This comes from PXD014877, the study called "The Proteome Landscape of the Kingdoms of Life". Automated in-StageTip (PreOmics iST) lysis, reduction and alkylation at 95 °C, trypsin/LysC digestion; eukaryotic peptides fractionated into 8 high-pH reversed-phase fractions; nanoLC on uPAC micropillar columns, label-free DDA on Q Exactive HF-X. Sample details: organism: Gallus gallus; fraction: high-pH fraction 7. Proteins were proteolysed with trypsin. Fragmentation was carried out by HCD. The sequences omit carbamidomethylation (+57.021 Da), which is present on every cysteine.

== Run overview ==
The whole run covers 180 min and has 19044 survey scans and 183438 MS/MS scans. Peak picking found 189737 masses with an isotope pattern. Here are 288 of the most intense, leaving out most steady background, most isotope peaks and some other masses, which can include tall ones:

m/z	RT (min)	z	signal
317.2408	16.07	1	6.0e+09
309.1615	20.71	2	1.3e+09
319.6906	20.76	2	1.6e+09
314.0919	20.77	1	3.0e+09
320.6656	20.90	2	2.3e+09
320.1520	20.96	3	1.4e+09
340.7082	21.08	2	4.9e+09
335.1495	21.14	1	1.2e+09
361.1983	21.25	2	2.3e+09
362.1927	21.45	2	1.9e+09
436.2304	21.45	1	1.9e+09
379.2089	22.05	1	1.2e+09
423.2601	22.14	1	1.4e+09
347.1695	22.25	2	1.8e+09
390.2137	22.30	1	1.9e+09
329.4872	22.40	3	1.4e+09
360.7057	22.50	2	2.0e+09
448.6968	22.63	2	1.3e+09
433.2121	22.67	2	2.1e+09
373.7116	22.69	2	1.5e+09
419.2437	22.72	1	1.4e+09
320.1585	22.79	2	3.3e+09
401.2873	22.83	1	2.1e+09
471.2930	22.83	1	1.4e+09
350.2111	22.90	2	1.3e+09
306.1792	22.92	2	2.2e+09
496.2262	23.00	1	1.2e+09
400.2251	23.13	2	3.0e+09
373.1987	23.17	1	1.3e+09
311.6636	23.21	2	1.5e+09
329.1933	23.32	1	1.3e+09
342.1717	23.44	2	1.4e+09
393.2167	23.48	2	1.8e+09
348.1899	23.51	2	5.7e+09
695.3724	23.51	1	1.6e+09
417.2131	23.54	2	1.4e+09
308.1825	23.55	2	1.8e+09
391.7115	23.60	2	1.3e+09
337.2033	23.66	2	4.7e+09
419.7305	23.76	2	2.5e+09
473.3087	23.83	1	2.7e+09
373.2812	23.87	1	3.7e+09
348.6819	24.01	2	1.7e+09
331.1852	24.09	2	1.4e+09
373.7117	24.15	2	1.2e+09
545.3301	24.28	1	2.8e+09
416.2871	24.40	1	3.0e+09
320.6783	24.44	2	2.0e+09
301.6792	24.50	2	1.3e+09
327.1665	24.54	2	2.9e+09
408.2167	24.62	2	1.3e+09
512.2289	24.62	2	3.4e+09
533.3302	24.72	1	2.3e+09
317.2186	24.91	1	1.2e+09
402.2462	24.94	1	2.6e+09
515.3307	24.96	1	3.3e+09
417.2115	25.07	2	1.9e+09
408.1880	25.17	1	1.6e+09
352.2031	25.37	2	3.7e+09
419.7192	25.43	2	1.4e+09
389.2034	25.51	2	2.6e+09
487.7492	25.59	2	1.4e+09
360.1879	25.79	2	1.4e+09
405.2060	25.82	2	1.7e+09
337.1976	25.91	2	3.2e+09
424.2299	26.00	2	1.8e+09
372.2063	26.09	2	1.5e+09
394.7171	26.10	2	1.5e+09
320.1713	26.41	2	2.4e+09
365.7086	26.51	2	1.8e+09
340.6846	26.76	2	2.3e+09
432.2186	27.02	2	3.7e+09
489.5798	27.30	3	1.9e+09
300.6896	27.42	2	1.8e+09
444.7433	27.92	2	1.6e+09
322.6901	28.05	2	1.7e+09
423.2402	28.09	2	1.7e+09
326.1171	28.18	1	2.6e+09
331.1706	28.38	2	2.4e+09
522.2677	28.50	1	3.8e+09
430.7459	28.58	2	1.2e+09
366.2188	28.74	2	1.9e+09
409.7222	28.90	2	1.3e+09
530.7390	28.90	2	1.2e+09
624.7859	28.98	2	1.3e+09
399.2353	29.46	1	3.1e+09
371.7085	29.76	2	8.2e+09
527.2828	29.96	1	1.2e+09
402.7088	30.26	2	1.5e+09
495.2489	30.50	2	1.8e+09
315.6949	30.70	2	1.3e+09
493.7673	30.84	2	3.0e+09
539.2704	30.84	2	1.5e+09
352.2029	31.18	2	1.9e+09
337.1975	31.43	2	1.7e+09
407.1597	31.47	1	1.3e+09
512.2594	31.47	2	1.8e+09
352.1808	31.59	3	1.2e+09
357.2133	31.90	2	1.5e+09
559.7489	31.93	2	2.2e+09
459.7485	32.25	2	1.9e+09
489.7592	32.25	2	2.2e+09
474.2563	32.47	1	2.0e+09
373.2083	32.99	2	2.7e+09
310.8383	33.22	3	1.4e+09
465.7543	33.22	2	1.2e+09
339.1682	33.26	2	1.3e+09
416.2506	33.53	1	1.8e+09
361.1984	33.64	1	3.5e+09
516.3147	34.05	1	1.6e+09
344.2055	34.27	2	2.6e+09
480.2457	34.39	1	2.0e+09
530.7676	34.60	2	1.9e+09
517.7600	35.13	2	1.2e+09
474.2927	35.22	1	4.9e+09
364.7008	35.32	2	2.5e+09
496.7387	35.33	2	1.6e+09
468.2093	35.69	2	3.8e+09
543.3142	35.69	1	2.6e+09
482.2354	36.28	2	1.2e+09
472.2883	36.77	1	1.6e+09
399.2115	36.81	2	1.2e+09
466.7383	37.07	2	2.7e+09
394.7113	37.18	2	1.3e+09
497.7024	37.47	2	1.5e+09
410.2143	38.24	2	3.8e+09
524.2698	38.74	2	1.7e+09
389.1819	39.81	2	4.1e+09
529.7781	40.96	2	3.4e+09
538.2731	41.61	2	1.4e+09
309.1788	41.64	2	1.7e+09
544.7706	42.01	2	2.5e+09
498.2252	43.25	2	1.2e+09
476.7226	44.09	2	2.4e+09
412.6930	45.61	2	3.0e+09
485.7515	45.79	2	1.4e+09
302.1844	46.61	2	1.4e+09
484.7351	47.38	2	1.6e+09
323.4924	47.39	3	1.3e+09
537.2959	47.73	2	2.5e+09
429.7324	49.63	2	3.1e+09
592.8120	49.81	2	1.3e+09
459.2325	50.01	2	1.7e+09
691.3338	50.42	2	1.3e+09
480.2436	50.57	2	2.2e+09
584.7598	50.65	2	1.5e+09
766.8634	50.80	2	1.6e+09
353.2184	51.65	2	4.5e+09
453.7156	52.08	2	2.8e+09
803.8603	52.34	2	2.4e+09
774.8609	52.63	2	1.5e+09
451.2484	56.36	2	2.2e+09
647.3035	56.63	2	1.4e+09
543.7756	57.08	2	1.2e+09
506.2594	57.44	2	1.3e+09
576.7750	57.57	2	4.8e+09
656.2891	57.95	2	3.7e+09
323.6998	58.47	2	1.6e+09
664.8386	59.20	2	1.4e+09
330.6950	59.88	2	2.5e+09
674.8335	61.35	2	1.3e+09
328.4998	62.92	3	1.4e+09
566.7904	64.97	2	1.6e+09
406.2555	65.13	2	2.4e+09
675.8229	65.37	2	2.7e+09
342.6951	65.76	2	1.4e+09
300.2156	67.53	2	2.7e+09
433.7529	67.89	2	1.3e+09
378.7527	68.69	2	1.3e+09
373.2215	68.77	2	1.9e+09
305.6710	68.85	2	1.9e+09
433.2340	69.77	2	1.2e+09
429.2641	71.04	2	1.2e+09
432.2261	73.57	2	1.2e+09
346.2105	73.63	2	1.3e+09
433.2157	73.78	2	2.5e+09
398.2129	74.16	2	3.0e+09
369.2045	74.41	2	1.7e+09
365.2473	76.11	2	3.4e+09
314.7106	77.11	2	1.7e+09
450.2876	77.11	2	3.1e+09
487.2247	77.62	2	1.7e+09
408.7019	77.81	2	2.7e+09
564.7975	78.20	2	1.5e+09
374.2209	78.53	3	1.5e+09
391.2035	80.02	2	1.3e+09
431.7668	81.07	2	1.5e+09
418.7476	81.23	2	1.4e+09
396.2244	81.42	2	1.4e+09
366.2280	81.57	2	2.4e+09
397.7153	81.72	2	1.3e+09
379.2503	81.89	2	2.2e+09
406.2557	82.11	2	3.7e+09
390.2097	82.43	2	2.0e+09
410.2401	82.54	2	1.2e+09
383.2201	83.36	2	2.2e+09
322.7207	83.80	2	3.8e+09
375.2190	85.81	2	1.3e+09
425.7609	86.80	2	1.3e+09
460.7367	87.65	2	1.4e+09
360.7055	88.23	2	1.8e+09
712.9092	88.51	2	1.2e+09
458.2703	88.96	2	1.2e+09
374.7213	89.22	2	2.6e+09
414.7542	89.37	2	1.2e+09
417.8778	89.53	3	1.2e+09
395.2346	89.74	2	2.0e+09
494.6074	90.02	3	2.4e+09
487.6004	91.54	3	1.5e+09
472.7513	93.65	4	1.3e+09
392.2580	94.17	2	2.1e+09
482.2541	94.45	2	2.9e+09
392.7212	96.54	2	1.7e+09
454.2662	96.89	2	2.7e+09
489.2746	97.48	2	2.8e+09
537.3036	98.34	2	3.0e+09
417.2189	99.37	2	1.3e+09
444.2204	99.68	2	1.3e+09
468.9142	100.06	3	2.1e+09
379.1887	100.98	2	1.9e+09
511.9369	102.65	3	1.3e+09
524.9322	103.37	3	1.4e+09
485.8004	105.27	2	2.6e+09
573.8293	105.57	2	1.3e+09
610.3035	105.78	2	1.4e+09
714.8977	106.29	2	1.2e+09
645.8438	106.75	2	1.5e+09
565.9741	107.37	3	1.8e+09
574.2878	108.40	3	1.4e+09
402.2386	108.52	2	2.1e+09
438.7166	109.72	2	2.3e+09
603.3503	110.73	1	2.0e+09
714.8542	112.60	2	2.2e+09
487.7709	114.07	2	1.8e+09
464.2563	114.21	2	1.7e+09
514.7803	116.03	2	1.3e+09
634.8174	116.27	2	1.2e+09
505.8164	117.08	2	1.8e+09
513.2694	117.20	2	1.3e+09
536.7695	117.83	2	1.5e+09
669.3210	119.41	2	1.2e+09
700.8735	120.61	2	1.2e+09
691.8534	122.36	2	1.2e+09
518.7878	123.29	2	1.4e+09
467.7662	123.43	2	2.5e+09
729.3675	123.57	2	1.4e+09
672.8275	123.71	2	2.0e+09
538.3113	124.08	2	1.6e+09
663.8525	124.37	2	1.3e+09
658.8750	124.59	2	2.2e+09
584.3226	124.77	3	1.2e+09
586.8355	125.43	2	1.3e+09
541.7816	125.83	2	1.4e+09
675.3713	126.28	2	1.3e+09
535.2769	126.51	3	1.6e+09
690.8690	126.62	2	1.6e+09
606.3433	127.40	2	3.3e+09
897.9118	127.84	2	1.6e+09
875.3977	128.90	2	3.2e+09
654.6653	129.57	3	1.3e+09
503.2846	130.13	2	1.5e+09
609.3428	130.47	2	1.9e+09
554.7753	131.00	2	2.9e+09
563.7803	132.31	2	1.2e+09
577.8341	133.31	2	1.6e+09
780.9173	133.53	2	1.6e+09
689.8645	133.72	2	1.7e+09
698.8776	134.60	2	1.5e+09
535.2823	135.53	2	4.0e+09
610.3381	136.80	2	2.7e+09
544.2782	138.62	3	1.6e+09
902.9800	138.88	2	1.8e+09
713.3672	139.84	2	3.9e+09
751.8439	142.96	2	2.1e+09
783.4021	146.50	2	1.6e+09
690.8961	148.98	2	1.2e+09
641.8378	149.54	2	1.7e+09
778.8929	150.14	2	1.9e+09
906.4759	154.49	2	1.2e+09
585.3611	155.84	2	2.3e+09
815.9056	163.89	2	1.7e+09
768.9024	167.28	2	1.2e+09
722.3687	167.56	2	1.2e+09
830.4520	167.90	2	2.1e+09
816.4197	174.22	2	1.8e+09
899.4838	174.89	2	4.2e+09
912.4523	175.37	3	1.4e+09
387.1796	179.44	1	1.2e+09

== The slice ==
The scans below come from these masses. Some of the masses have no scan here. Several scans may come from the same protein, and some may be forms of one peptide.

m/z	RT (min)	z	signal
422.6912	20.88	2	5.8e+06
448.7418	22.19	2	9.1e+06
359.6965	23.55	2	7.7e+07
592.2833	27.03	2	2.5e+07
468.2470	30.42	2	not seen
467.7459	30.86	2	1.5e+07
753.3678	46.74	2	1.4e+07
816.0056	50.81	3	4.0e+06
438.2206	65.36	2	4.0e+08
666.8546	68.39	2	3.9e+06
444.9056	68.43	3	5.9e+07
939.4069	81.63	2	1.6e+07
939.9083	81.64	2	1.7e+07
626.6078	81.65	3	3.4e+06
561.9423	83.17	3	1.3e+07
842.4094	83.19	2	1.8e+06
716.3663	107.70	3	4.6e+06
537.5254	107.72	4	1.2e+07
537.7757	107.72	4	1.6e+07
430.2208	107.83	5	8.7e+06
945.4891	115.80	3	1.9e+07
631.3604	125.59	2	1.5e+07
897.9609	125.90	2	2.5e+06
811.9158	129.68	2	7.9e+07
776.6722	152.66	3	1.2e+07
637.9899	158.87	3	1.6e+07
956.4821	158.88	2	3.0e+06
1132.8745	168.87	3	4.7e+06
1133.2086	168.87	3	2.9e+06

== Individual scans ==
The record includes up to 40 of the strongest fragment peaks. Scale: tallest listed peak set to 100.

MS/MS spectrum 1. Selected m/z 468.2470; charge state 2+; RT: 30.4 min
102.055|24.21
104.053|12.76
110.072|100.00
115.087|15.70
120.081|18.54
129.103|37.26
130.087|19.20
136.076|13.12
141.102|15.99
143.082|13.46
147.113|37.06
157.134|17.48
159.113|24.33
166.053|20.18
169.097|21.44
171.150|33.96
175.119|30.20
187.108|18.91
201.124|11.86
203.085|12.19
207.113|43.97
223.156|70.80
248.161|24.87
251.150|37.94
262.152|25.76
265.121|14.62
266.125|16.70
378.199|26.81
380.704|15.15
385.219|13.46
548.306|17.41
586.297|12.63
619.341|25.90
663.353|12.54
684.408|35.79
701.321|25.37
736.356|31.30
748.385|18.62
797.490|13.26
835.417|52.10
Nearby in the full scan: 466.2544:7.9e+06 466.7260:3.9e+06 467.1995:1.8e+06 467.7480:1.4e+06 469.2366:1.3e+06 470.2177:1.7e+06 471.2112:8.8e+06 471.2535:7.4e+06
Call: VSEAGISSGK at M+1 (high)
Fragment assignments: 147.113 -> y1 | 378.199 -> y4 | 548.306 -> y6 | 619.341 -> y7 | 748.385 -> y8 | 835.417 -> y9 | 187.108 -> b2 | 129.103 -> y1-H2O | 130.087 -> y1-NH3 | 169.097 -> b2-H2O | 159.113 -> a2 | 102.055 -> imm E

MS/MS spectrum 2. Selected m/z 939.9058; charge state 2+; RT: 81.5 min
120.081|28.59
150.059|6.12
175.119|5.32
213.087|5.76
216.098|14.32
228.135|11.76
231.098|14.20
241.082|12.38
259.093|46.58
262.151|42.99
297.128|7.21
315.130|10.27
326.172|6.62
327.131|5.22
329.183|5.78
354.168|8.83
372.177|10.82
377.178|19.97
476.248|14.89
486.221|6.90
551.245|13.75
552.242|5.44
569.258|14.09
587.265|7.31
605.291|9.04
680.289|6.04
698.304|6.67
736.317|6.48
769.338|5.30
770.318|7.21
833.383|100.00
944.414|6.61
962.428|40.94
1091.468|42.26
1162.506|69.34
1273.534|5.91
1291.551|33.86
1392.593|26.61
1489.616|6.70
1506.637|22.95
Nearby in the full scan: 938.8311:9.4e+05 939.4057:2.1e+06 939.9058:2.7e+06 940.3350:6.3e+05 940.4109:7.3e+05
Call: EEINTEAEEPMEVDSR at M+1 (high)
Fragment assignments: 175.119 -> y1 | 262.151 -> y2 | 377.178 -> y3 | 476.248 -> y4 | 605.291 -> y5 | 833.383 -> y7 | 962.428 -> y8 | 1091.468 -> y9 | 1162.506 -> y10 | 1291.551 -> y11 | 1392.593 -> y12 | 1506.637 -> y13 | 259.093 -> b2 | 372.177 -> b3 | 486.221 -> b4 | 587.265 -> b5 | 1273.534 -> b11 | 944.414 -> y8-H2O | 1489.616 -> y13-NH3 | 241.082 -> b2-H2O | 354.168 -> b3-H2O | 569.258 -> b5-H2O | 698.304 -> b6-H2O | 769.338 -> b7-H2O | 770.318 -> b7-NH3 | 231.098 -> a2 | 216.098 -> internal-NT | 228.135 -> internal-IN | 329.183 -> internal-INT

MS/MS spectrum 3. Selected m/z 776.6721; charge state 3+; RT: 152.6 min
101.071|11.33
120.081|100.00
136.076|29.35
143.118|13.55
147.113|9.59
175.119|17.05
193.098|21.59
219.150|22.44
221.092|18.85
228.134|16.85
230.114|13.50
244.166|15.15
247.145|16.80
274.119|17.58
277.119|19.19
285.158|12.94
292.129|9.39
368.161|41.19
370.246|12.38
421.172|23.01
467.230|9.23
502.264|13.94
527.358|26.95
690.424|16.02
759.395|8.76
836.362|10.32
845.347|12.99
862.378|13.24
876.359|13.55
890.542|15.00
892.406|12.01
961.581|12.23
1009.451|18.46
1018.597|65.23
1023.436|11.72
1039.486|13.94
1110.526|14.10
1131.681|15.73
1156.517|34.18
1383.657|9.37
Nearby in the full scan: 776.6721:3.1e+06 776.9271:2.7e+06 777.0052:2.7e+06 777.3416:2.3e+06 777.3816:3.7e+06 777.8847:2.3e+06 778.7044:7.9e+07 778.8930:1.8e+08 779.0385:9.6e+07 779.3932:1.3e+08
Call: none found
Seems to contain ions of: GIGGIFFDDVDSPSK, 2+, precursor 777.38. Ions: 147.113 -> y1 | 228.134 -> b3 | 285.158 -> b4 | 862.378 -> y8 | 1009.451 -> y9 | 1156.517 -> y10

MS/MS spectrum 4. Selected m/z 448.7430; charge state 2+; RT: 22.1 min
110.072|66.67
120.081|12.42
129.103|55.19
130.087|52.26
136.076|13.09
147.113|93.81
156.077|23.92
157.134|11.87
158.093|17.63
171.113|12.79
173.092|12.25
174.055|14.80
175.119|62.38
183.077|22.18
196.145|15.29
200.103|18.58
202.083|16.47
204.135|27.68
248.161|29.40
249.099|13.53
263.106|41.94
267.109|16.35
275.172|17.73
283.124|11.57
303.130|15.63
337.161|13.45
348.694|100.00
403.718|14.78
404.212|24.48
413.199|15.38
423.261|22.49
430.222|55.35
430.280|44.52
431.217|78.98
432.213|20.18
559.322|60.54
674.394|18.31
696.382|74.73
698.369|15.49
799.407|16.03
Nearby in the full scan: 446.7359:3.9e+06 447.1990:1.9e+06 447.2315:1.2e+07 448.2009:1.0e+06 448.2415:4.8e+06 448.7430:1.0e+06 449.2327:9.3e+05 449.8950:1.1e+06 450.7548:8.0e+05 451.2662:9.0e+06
Call: AQHEGVVR at M+1 (fairly high)
Fragment assignments: 175.119 -> y1 | 430.280 -> y4 | 559.322 -> y5 | 696.382 -> y6 | 348.694 -> y6²⁺ | 200.103 -> b2 | 337.161 -> b3 | 158.093 -> y1-NH3 | 403.718 -> y7-H2O²⁺ | 404.212 -> y7-NH3²⁺ | 183.077 -> b2-NH3 | 249.099 -> internal-HE-H2O | 267.109 -> internal-HE | 110.072 -> imm H

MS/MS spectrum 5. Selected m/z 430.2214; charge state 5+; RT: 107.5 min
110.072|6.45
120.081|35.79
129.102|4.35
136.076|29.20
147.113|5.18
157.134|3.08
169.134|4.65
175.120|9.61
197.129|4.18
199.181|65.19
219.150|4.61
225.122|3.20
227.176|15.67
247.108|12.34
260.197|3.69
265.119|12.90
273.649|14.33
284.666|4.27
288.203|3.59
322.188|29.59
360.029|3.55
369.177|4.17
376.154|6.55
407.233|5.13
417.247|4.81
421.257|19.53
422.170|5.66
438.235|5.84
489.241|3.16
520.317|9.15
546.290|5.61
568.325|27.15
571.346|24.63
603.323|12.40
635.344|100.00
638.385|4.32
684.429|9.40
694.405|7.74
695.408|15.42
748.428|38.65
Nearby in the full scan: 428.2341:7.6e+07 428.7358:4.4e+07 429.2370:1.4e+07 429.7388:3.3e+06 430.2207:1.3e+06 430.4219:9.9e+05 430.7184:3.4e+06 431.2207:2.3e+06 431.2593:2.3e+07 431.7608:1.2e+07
Call: SPVPGVDPVVAHSPFDPHHR (low)
Fragment assignments: 175.120 -> y1 | 225.122 -> y3²⁺ | 546.290 -> y4 | 273.649 -> y4²⁺ | 438.235 -> b5 | 110.072 -> imm H | 120.081 -> imm F

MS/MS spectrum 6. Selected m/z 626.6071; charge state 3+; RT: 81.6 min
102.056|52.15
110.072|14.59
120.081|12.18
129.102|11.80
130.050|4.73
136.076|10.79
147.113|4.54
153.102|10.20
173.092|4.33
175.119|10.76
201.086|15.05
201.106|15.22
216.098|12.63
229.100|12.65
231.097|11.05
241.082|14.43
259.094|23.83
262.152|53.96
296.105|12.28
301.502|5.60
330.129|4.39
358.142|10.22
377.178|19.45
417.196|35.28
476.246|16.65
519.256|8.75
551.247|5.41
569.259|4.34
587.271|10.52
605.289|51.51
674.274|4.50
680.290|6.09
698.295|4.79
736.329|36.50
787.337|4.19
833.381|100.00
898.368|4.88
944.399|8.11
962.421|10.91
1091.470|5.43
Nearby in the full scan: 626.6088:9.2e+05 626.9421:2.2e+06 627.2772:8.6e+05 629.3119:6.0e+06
Call: EEINTEAEEPMEVDSR (high)
Fragment assignments: 175.119 -> y1 | 262.152 -> y2 | 377.178 -> y3 | 476.246 -> y4 | 605.289 -> y5 | 736.329 -> y6 | 833.381 -> y7 | 417.196 -> y7²⁺ | 962.421 -> y8 | 1091.470 -> y9 | 259.094 -> b2 | 587.271 -> b5 | 787.337 -> b7 | 241.082 -> b2-H2O | 569.259 -> b5-H2O | 698.295 -> b6-H2O | 898.368 -> b8-H2O | 102.056 -> a1 | 231.097 -> a2 | 173.092 -> internal-EA-CO | 201.086 -> internal-EA | 201.106 -> internal-PM-CO | 216.098 -> internal-NT | 229.100 -> internal-PM | 330.129 -> internal-EAE | 358.142 -> internal-EPM

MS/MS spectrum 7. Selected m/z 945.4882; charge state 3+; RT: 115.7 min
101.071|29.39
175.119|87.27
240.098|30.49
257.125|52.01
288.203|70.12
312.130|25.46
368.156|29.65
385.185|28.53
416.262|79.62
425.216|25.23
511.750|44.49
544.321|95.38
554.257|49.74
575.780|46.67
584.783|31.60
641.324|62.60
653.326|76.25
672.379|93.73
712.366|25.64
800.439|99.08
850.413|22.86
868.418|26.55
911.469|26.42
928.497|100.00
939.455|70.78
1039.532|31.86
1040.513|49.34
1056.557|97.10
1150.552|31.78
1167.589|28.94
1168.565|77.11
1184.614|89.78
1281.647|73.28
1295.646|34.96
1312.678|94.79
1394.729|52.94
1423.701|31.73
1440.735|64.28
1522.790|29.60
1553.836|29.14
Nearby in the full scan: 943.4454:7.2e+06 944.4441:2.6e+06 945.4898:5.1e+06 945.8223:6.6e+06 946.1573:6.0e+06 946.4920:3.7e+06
Call: SSHLEVSQATQLLQQQQQQQQQLR (high)
Fragment assignments: 175.119 -> y1 | 288.203 -> y2 | 416.262 -> y3 | 544.321 -> y4 | 672.379 -> y5 | 800.439 -> y6 | 928.497 -> y7 | 1056.557 -> y8 | 1184.614 -> y9 | 1312.678 -> y10 | 1440.735 -> y11 | 312.130 -> b3 | 425.216 -> b4 | 554.257 -> b5 | 653.326 -> b6 | 868.418 -> b8 | 939.455 -> b9 | 1168.565 -> b11 | 584.783 -> b11²⁺ | 1281.647 -> b12 | 641.324 -> b12²⁺ | 1394.729 -> b13 | 1522.790 -> b14 | 911.469 -> y7-NH3 | 1039.532 -> y8-NH3 | 1167.589 -> y9-NH3 | 1295.646 -> y10-NH3 | 1423.701 -> y11-NH3 | 850.413 -> b8-H2O | 511.750 -> b10-H2O²⁺ | 1150.552 -> b11-H2O | 575.780 -> b11-H2O²⁺ | 257.125 -> internal-QQ | 385.185 -> internal-QQQ | 101.071 -> imm Q

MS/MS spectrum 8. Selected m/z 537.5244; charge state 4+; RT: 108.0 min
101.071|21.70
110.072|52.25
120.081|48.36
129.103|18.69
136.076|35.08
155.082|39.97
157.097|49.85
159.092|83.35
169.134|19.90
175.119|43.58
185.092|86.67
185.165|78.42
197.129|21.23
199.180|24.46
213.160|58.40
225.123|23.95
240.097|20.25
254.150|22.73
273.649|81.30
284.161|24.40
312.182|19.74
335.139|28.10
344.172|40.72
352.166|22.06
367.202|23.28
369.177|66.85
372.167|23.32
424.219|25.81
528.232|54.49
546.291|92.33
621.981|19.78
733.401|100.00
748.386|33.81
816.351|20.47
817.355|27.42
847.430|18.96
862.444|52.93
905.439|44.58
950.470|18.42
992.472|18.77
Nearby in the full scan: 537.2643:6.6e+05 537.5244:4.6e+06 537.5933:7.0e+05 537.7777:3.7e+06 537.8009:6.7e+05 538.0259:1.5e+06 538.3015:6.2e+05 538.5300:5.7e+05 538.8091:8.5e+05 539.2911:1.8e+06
Call: SPVPGVDPVVAHSPFDPHHR (fairly high)
Fragment assignments: 175.119 -> y1 | 312.182 -> y2 | 225.123 -> y3²⁺ | 546.291 -> y4 | 273.649 -> y4²⁺ | 905.439 -> y7 | 992.472 -> y8 | 748.386 -> y13²⁺ | 621.981 -> y17³⁺ | 185.092 -> b2 | 284.161 -> b3 | 157.097 -> a2 | 254.150 -> internal-VPG | 369.177 -> internal-PGVD | 110.072 -> imm H | 120.081 -> imm F

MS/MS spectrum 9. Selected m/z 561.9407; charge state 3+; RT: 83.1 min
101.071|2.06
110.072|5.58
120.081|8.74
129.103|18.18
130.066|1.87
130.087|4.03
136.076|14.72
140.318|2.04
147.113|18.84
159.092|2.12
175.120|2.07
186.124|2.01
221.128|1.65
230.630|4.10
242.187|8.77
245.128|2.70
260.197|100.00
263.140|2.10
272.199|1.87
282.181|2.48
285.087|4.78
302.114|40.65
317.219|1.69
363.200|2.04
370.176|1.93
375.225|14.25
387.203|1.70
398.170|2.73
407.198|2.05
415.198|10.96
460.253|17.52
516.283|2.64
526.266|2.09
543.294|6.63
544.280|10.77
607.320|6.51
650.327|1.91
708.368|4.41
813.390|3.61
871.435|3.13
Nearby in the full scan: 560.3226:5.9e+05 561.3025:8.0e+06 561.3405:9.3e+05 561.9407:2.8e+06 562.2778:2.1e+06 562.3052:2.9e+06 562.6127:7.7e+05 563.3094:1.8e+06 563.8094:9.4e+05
Call: YPTHSVQYTFPSTR (fairly high)
Fragment assignments: 175.120 -> y1 | 363.200 -> y3 | 460.253 -> y4 | 230.630 -> y4²⁺ | 607.320 -> y5 | 708.368 -> y6 | 871.435 -> y7 | 813.390 -> b7 | 407.198 -> b7²⁺ | 650.327 -> internal-PTHSVQ | 101.071 -> imm Q | 110.072 -> imm H | 120.081 -> imm F | 136.076 -> imm Y

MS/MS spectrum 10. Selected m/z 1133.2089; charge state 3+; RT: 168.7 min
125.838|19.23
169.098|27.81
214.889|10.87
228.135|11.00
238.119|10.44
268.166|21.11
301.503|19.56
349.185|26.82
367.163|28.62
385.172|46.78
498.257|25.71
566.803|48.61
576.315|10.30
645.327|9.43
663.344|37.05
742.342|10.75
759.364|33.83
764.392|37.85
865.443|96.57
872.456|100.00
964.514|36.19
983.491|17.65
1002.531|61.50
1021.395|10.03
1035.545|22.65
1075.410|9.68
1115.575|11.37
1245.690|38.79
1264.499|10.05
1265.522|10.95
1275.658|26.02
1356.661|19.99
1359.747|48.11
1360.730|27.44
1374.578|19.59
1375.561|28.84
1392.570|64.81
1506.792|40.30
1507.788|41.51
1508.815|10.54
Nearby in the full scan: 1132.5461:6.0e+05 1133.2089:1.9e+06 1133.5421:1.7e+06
Call: LNSSGGGDSDMATAQPGTEIFNLPAVTTSGAVSSR at M+2 (fairly high)
Fragment assignments: 349.185 -> y3 | 576.315 -> y6 | 663.344 -> y7 | 764.392 -> y8 | 865.443 -> y9 | 964.514 -> y10 | 1035.545 -> y11 | 566.803 -> y12²⁺ | 1245.690 -> y13 | 1359.747 -> y14 | 1506.792 -> y15 | 1002.531 -> y20²⁺ | 228.135 -> b2 | 1021.395 -> b11 | 1264.499 -> b14 | 1392.570 -> b15 | 645.327 -> y7-H2O | 1115.575 -> y12-NH3 | 385.172 -> b4-NH3 | 1075.410 -> b12-NH3 | 1374.578 -> b15-H2O | 1375.561 -> b15-NH3 | 169.098 -> internal-PA | 268.166 -> internal-PAV | 498.257 -> internal-PGTEI | 1507.788 -> y15 iso1

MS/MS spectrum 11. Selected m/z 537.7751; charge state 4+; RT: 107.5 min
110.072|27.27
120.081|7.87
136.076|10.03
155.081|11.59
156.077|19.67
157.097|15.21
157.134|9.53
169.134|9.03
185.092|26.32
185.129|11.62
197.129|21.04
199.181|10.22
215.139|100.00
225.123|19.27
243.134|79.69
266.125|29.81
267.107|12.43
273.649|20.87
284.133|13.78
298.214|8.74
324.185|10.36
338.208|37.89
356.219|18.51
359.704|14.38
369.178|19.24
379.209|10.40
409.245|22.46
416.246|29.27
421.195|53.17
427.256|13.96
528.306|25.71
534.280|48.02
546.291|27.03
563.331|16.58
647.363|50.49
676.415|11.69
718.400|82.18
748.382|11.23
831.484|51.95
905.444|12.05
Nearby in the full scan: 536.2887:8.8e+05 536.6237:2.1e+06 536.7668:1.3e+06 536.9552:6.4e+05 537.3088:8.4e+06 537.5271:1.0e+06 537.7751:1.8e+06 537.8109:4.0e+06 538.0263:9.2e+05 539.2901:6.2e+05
Call: SPVPGVDPVVAHSPFDPHHR at M+1 (fairly high)
Fragment assignments: 225.123 -> y3²⁺ | 546.291 -> y4 | 273.649 -> y4²⁺ | 905.444 -> y7 | 748.382 -> y13²⁺ | 185.092 -> b2 | 157.097 -> a2 | 110.072 -> imm H | 120.081 -> imm F

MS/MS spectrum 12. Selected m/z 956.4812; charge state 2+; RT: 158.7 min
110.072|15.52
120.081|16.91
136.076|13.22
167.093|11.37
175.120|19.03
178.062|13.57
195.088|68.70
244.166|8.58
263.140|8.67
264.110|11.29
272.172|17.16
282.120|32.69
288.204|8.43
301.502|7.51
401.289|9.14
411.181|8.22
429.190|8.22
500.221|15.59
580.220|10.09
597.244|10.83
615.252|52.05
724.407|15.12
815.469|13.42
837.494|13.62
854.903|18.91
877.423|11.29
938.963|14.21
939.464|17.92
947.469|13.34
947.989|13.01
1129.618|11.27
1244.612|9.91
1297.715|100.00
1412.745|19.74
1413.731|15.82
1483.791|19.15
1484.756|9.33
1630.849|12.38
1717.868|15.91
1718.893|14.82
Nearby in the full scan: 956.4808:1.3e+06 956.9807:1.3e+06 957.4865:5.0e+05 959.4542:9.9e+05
Call: GHSFADPASNLGLEDIIR (high)
Fragment assignments: 175.120 -> y1 | 288.204 -> y2 | 401.289 -> y3 | 815.469 -> y7 | 1129.618 -> y10 | 1297.715 -> y12 | 1412.745 -> y13 | 1483.791 -> y14 | 1630.849 -> y15 | 1717.868 -> y16 | 195.088 -> b2 | 282.120 -> b3 | 429.190 -> b4 | 615.252 -> b6 | 264.110 -> b3-H2O | 411.181 -> b4-H2O | 597.244 -> b6-H2O | 167.093 -> a2 | 110.072 -> imm H | 120.081 -> imm F

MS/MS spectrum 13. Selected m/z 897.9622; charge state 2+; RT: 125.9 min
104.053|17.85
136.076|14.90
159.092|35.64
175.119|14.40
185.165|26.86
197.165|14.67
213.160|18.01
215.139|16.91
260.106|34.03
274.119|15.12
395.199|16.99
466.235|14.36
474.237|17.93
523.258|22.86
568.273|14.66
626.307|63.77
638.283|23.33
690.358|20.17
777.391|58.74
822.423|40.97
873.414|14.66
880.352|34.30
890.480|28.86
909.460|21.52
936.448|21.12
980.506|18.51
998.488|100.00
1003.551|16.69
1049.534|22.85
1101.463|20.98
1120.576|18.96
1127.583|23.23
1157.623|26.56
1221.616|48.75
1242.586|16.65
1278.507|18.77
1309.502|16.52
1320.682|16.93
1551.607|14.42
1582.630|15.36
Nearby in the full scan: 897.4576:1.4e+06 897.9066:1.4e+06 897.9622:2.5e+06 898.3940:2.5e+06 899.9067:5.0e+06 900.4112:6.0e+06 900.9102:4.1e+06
Call: unassigned

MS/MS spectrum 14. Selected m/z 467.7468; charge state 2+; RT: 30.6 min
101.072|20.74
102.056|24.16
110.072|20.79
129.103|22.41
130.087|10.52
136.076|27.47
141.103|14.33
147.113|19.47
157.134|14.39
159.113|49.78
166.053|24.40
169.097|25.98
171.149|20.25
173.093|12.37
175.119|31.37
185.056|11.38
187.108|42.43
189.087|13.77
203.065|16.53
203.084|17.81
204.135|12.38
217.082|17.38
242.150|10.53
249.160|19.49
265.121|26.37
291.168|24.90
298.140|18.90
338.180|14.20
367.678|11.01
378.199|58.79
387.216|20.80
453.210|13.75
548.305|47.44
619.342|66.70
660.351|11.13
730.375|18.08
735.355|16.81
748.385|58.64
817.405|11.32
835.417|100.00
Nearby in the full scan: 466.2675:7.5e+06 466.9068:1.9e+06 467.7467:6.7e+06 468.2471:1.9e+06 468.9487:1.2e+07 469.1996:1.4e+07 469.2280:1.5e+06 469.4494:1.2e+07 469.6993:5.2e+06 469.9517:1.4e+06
Call: VSEAGISSGK (high)
Fragment assignments: 147.113 -> y1 | 204.135 -> y2 | 291.168 -> y3 | 378.199 -> y4 | 548.305 -> y6 | 619.342 -> y7 | 748.385 -> y8 | 835.417 -> y9 | 187.108 -> b2 | 129.103 -> y1-H2O | 130.087 -> y1-NH3 | 730.375 -> y8-H2O | 817.405 -> y9-H2O | 169.097 -> b2-H2O | 298.140 -> b3-H2O | 159.113 -> a2 | 189.087 -> internal-SE-CO | 217.082 -> internal-SE | 242.150 -> internal-AGI | 102.056 -> imm E

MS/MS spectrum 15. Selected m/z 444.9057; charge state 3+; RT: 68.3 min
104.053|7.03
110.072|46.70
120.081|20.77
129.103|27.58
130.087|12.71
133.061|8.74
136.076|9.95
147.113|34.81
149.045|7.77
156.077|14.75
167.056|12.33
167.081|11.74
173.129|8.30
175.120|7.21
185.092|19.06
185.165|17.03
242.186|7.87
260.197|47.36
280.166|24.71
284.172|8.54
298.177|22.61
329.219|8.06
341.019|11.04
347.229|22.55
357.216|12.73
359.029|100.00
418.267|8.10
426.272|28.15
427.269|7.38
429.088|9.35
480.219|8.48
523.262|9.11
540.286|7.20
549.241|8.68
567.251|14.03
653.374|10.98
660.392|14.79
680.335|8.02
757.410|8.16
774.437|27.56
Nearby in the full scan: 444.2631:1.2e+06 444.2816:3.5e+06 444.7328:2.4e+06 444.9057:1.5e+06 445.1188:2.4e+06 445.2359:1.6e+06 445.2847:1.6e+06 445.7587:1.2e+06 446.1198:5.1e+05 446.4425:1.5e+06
Call: HNLDSLLQQHK (high)
Fragment assignments: 147.113 -> y1 | 284.172 -> y2 | 540.286 -> y4 | 653.374 -> y5 | 480.219 -> b4 | 567.251 -> b5 | 680.335 -> b6 | 129.103 -> y1-H2O | 130.087 -> y1-NH3 | 523.262 -> y4-NH3 | 549.241 -> b5-H2O | 110.072 -> imm H

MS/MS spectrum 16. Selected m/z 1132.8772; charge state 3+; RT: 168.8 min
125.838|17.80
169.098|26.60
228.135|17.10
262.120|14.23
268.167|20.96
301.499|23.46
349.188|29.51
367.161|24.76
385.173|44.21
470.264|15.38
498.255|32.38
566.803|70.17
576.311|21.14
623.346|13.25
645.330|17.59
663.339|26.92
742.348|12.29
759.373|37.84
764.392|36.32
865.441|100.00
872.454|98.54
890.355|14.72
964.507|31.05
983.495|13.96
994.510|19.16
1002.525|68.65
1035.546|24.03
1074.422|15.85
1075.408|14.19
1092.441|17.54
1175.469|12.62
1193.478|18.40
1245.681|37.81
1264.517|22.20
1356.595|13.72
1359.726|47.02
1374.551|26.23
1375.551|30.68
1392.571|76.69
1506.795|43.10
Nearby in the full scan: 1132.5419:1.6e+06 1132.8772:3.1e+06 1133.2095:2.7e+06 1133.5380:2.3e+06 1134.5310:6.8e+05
Call: LNSSGGGDSDMATAQPGTEIFNLPAVTTSGAVSSR at M+1 (high)
Fragment assignments: 349.188 -> y3 | 576.311 -> y6 | 663.339 -> y7 | 764.392 -> y8 | 865.441 -> y9 | 964.507 -> y10 | 1035.546 -> y11 | 566.803 -> y12²⁺ | 1245.681 -> y13 | 623.346 -> y13²⁺ | 1359.726 -> y14 | 1506.795 -> y15 | 1002.525 -> y20²⁺ | 228.135 -> b2 | 890.355 -> b10 | 1193.478 -> b13 | 1264.517 -> b14 | 1392.571 -> b15 | 645.330 -> y7-H2O | 385.173 -> b4-NH3 | 1074.422 -> b12-H2O | 1075.408 -> b12-NH3 | 1175.469 -> b13-H2O | 1374.551 -> b15-H2O | 1375.551 -> b15-NH3 | 169.098 -> internal-PA | 262.120 -> internal-FN | 268.167 -> internal-PAV | 470.264 -> internal-PAVTT | 498.255 -> internal-PGTEI

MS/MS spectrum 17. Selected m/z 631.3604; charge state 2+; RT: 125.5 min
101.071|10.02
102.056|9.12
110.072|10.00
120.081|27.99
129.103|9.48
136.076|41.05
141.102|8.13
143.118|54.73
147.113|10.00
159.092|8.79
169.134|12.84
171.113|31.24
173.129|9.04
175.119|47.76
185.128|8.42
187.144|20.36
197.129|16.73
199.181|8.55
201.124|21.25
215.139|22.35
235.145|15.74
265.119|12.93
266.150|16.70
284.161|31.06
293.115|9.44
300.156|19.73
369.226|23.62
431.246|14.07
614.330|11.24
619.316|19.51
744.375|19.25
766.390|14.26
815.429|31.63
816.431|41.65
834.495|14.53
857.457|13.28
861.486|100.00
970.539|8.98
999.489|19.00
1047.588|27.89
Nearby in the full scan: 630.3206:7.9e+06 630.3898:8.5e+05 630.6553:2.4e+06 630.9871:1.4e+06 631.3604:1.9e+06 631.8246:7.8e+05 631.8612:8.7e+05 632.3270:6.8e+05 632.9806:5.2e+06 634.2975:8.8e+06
Call: ITSVPAELYLR (low)
Fragment assignments: 175.119 -> y1 | 861.486 -> y7 | 431.246 -> y7²⁺ | 1047.588 -> y9 | 215.139 -> b2 | 197.129 -> b2-H2O | 284.161 -> b3-H2O | 187.144 -> a2 | 102.056 -> imm E | 136.076 -> imm Y

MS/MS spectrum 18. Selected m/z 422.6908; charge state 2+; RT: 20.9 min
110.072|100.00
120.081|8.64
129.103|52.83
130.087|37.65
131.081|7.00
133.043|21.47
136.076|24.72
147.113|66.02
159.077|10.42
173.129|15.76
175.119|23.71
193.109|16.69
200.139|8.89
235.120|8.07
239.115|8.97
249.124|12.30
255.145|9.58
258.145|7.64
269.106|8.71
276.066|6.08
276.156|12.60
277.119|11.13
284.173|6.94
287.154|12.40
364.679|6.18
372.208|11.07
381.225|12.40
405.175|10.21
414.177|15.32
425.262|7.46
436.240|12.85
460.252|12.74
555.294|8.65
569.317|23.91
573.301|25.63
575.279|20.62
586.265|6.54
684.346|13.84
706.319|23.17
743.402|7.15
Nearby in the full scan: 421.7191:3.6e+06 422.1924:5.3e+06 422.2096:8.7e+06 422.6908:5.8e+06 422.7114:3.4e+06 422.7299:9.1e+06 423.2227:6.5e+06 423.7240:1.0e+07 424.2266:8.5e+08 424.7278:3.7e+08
Call: CDGSHLR (fairly high)
Fragment assignments: 175.119 -> y1 | 425.262 -> y3 | 569.317 -> y5 | 684.346 -> y6 | 276.066 -> b2 | 276.156 -> y5-H2O²⁺ | 133.043 -> a1 | 414.177 -> prec-NH3²⁺ | 110.072 -> imm H

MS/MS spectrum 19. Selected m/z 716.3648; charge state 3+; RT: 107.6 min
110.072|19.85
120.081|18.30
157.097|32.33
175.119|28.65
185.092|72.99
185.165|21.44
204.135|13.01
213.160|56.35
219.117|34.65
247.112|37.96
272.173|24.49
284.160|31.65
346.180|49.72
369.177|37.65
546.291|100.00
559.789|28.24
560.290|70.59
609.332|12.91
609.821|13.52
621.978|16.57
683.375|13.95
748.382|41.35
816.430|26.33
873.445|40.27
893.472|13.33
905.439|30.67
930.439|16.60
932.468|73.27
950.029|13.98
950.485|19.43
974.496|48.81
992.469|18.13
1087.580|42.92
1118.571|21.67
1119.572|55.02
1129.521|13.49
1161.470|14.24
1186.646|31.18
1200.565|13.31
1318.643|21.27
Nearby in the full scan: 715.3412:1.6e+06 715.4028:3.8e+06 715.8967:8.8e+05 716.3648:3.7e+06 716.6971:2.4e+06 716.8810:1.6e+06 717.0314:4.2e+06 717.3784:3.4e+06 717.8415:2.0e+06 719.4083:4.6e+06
Same neutral mass as scan 8, in a different charge state and at about the same time. The peaks in common include that scan's b2, b3, y1, y4, y7, y8, y13²⁺ and y17³⁺.
Call: SPVPGVDPVVAHSPFDPHHR (fairly high)
Fragment assignments: 175.119 -> y1 | 546.291 -> y4 | 905.439 -> y7 | 992.469 -> y8 | 1129.521 -> y9 | 1200.565 -> y10 | 748.382 -> y13²⁺ | 932.468 -> y17²⁺ | 621.978 -> y17³⁺ | 185.092 -> b2 | 284.160 -> b3 | 157.097 -> a2 | 369.177 -> internal-PGVD | 110.072 -> imm H | 120.081 -> imm F

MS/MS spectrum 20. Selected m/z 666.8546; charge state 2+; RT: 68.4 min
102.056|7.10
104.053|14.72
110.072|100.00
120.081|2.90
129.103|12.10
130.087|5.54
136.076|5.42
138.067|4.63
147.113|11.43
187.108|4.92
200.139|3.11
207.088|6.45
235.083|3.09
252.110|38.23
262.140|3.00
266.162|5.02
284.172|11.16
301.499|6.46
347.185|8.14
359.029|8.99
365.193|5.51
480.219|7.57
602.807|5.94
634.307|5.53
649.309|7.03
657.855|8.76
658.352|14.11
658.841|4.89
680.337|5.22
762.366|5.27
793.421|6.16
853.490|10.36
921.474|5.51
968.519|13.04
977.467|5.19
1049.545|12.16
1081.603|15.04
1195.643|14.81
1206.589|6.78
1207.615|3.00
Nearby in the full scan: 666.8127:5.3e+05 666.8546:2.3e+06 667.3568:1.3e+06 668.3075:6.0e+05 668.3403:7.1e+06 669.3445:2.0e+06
Same neutral mass as scan 15, at another charge and at about the same time. Recurring here: scan 15's b4, b6, y1 and y2.
Call: HNLDSLLQQHK (high)
Fragment assignments: 147.113 -> y1 | 284.172 -> y2 | 853.490 -> y7 | 968.519 -> y8 | 1081.603 -> y9 | 1195.643 -> y10 | 252.110 -> b2 | 365.193 -> b3 | 480.219 -> b4 | 680.337 -> b6 | 793.421 -> b7 | 921.474 -> b8 | 1049.545 -> b9 | 129.103 -> y1-H2O | 130.087 -> y1-NH3 | 266.162 -> y2-H2O | 235.083 -> b2-NH3 | 347.185 -> b3-H2O | 657.855 -> prec-H2O²⁺ | 110.072 -> imm H | 658.352 -> prec-H2O²⁺ iso1

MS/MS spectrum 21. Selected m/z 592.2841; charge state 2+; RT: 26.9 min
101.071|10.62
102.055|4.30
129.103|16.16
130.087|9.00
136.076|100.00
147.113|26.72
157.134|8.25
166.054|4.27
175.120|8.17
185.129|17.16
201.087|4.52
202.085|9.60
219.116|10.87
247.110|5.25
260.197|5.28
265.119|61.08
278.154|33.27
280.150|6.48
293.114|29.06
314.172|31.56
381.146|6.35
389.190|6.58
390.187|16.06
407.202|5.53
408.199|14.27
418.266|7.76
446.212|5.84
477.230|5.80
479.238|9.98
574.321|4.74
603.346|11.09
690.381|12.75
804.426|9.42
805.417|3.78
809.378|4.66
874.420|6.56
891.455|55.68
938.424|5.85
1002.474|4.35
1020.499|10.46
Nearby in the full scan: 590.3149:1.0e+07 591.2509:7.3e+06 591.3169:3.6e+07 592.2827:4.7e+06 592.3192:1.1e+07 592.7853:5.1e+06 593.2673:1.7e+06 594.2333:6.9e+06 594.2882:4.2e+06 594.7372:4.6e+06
Call: YESNSGQSAIK (high)
Fragment assignments: 147.113 -> y1 | 260.197 -> y2 | 418.266 -> y4 | 603.346 -> y6 | 690.381 -> y7 | 804.426 -> y8 | 891.455 -> y9 | 1020.499 -> y10 | 293.114 -> b2 | 129.103 -> y1-H2O | 130.087 -> y1-NH3 | 874.420 -> y9-NH3 | 265.119 -> a2 | 157.134 -> internal-AI-CO | 185.129 -> internal-AI | 101.071 -> imm Q | 102.055 -> imm E | 136.076 -> imm Y

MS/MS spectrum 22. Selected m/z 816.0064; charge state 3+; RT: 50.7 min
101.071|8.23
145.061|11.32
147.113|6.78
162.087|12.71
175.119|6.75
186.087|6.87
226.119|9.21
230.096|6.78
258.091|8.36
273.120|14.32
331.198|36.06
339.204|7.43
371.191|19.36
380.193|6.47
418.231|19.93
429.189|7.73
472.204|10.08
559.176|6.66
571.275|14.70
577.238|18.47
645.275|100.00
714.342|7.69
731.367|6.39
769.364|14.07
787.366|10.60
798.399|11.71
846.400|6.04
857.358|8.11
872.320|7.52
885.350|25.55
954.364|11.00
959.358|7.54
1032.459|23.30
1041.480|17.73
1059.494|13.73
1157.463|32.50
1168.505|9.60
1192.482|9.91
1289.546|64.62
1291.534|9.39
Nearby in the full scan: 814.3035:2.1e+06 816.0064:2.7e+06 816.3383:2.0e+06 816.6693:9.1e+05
Call: HEGPSS[+79.9663]PISGQPCGEDQNASPSK (medium); or HEGPS[+79.9663]SPISGQPCGEDQNASPSK (very low)
Fragment assignments (first sequence): 147.113 -> y1 | 331.198 -> y3 | 418.231 -> y4 | 731.367 -> y7 | 846.400 -> y8 | 1032.459 -> y10 | 1192.482 -> y11 | 1289.546 -> y12 | 645.275 -> y12²⁺ | 885.350 -> b8 | 1157.463 -> b11 | 714.342 -> y7-NH3 | 577.238 -> b6-H3PO4 | 787.366 -> b8-H3PO4 | 954.364 -> b9-H2O | 1059.494 -> b11-H3PO4 | 857.358 -> a8 | 145.061 -> internal-SG | 186.087 -> internal-GQ | 226.119 -> internal-QP | 230.096 -> internal-PC-CO | 258.091 -> internal-PC | 273.120 -> internal-SGQ | 101.071 -> imm Q

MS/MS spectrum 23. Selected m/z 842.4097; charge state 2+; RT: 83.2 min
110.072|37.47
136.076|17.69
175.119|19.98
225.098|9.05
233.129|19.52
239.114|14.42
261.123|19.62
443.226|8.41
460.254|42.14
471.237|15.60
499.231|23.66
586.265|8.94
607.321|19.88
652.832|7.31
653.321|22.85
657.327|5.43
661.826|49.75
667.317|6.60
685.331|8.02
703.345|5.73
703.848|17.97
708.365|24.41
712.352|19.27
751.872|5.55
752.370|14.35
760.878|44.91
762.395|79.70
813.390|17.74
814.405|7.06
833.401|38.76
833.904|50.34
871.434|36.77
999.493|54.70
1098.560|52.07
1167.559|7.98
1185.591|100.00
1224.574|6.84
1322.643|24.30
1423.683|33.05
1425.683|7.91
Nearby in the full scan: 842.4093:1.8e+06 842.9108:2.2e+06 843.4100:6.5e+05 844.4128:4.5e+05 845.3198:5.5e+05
The same neutral mass as scan 9, at another charge and at about the same time. Recurring here: that scan's b7, y1, y4, y5, y6 and y7.
Call: YPTHSVQYTFPSTR (high)
Fragment assignments: 175.119 -> y1 | 460.254 -> y4 | 607.321 -> y5 | 708.365 -> y6 | 871.434 -> y7 | 999.493 -> y8 | 1098.560 -> y9 | 1185.591 -> y10 | 1322.643 -> y11 | 661.826 -> y11²⁺ | 1423.683 -> y12 | 712.352 -> y12²⁺ | 760.878 -> y13²⁺ | 261.123 -> b2 | 499.231 -> b4 | 586.265 -> b5 | 685.331 -> b6 | 813.390 -> b7 | 1224.574 -> b10 | 443.226 -> y4-NH3 | 652.832 -> y11-H2O²⁺ | 653.321 -> y11-NH3²⁺ | 703.345 -> y12-H2O²⁺ | 703.848 -> y12-NH3²⁺ | 751.872 -> y13-H2O²⁺ | 752.370 -> y13-NH3²⁺ | 667.317 -> b6-H2O | 233.129 -> a2 | 471.237 -> a4 | 833.401 -> prec-H2O²⁺ | 833.904 -> prec-NH3²⁺ | 225.098 -> internal-HS | 239.114 -> internal-TH | 110.072 -> imm H | 136.076 -> imm Y

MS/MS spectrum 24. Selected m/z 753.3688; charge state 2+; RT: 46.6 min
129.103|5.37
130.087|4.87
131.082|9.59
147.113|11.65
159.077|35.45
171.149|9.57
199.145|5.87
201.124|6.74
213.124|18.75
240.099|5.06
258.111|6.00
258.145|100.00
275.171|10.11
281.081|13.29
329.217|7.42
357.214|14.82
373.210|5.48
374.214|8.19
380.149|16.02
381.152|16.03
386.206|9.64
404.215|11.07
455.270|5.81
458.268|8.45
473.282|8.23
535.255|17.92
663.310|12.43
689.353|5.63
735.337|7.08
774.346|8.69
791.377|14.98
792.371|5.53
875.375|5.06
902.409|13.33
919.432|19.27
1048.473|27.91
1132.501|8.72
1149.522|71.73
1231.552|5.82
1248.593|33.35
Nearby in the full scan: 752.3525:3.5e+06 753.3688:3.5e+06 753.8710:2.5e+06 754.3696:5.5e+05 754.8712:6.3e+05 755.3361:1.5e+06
Call: SAVVTEQQQMEQK (high)
Fragment assignments: 147.113 -> y1 | 275.171 -> y2 | 404.215 -> y3 | 535.255 -> y4 | 663.310 -> y5 | 791.377 -> y6 | 919.432 -> y7 | 1048.473 -> y8 | 1149.522 -> y9 | 1248.593 -> y10 | 159.077 -> b2 | 258.145 -> b3 | 357.214 -> b4 | 129.103 -> y1-H2O | 130.087 -> y1-NH3 | 386.206 -> y3-H2O | 774.346 -> y6-NH3 | 902.409 -> y7-NH3 | 1132.501 -> y9-NH3 | 131.082 -> a2 | 329.217 -> a4 | 171.149 -> internal-VV-CO | 199.145 -> internal-VV | 201.124 -> internal-VT | 240.099 -> internal-EQ-H2O | 258.111 -> internal-EQ

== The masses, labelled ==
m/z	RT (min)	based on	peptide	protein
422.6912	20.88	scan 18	CDGSHLR	CISD3
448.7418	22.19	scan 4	AQHEGVVR at M+1	NCOR1
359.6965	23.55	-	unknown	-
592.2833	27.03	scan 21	YESNSGQSAIK	NCOR1
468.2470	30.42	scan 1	VSEAGISSGK at M+1	NCOR1
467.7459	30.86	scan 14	VSEAGISSGK	NCOR1
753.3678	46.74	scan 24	SAVVTEQQQMEQK	NCOR1
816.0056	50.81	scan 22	HEGPSS[+79.9663]PISGQPCGEDQNASPSK (site uncertain)	NCOR1
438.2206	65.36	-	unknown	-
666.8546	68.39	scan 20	HNLDSLLQQHK	NCOR1
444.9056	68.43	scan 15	HNLDSLLQQHK	NCOR1
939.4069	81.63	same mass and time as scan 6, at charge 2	EEINTEAEEPMEVDSR	NCOR1
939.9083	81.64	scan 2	EEINTEAEEPMEVDSR at M+1	NCOR1
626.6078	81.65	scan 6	EEINTEAEEPMEVDSR	NCOR1
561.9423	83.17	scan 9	YPTHSVQYTFPSTR	NCOR1
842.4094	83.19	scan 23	YPTHSVQYTFPSTR	NCOR1
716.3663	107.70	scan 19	SPVPGVDPVVAHSPFDPHHR	NCOR1
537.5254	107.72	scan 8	SPVPGVDPVVAHSPFDPHHR	NCOR1
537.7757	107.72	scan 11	SPVPGVDPVVAHSPFDPHHR at M+1	NCOR1
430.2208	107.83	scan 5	SPVPGVDPVVAHSPFDPHHR (uncertain)	NCOR1, if the peptide is right
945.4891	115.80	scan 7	SSHLEVSQATQLLQQQQQQQQQLR	NCOR1
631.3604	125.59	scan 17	ITSVPAELYLR (uncertain)	NCOR1, if the peptide is right
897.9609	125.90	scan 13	unknown	-
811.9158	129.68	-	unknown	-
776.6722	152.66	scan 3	unknown	-
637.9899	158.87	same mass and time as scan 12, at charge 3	GHSFADPASNLGLEDIIR	NCOR1
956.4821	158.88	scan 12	GHSFADPASNLGLEDIIR	NCOR1
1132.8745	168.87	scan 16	LNSSGGGDSDMATAQPGTEIFNLPAVTTSGAVSSR at M+1	NCOR1
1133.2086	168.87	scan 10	LNSSGGGDSDMATAQPGTEIFNLPAVTTSGAVSSR at M+2	NCOR1

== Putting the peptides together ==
- Scans 1, 2, 4, 6, 7, 8, 9, 10, 11, 12, 14, 15, 16, 19, 20, 21, 22, 23 and 24: 12 peptides of Nuclear receptor corepressor 1 (NCOR1, A0A8V1AKD2). These scans cover residues 38-51, 63-86, 174-196, 696-706, 826-841, 1222-1229, 1485-1495, 1597-1606, 1628-1647, 1969-1981 and 2328-2380 of its 2553 residues. Scans 5 and 17 may belong here too.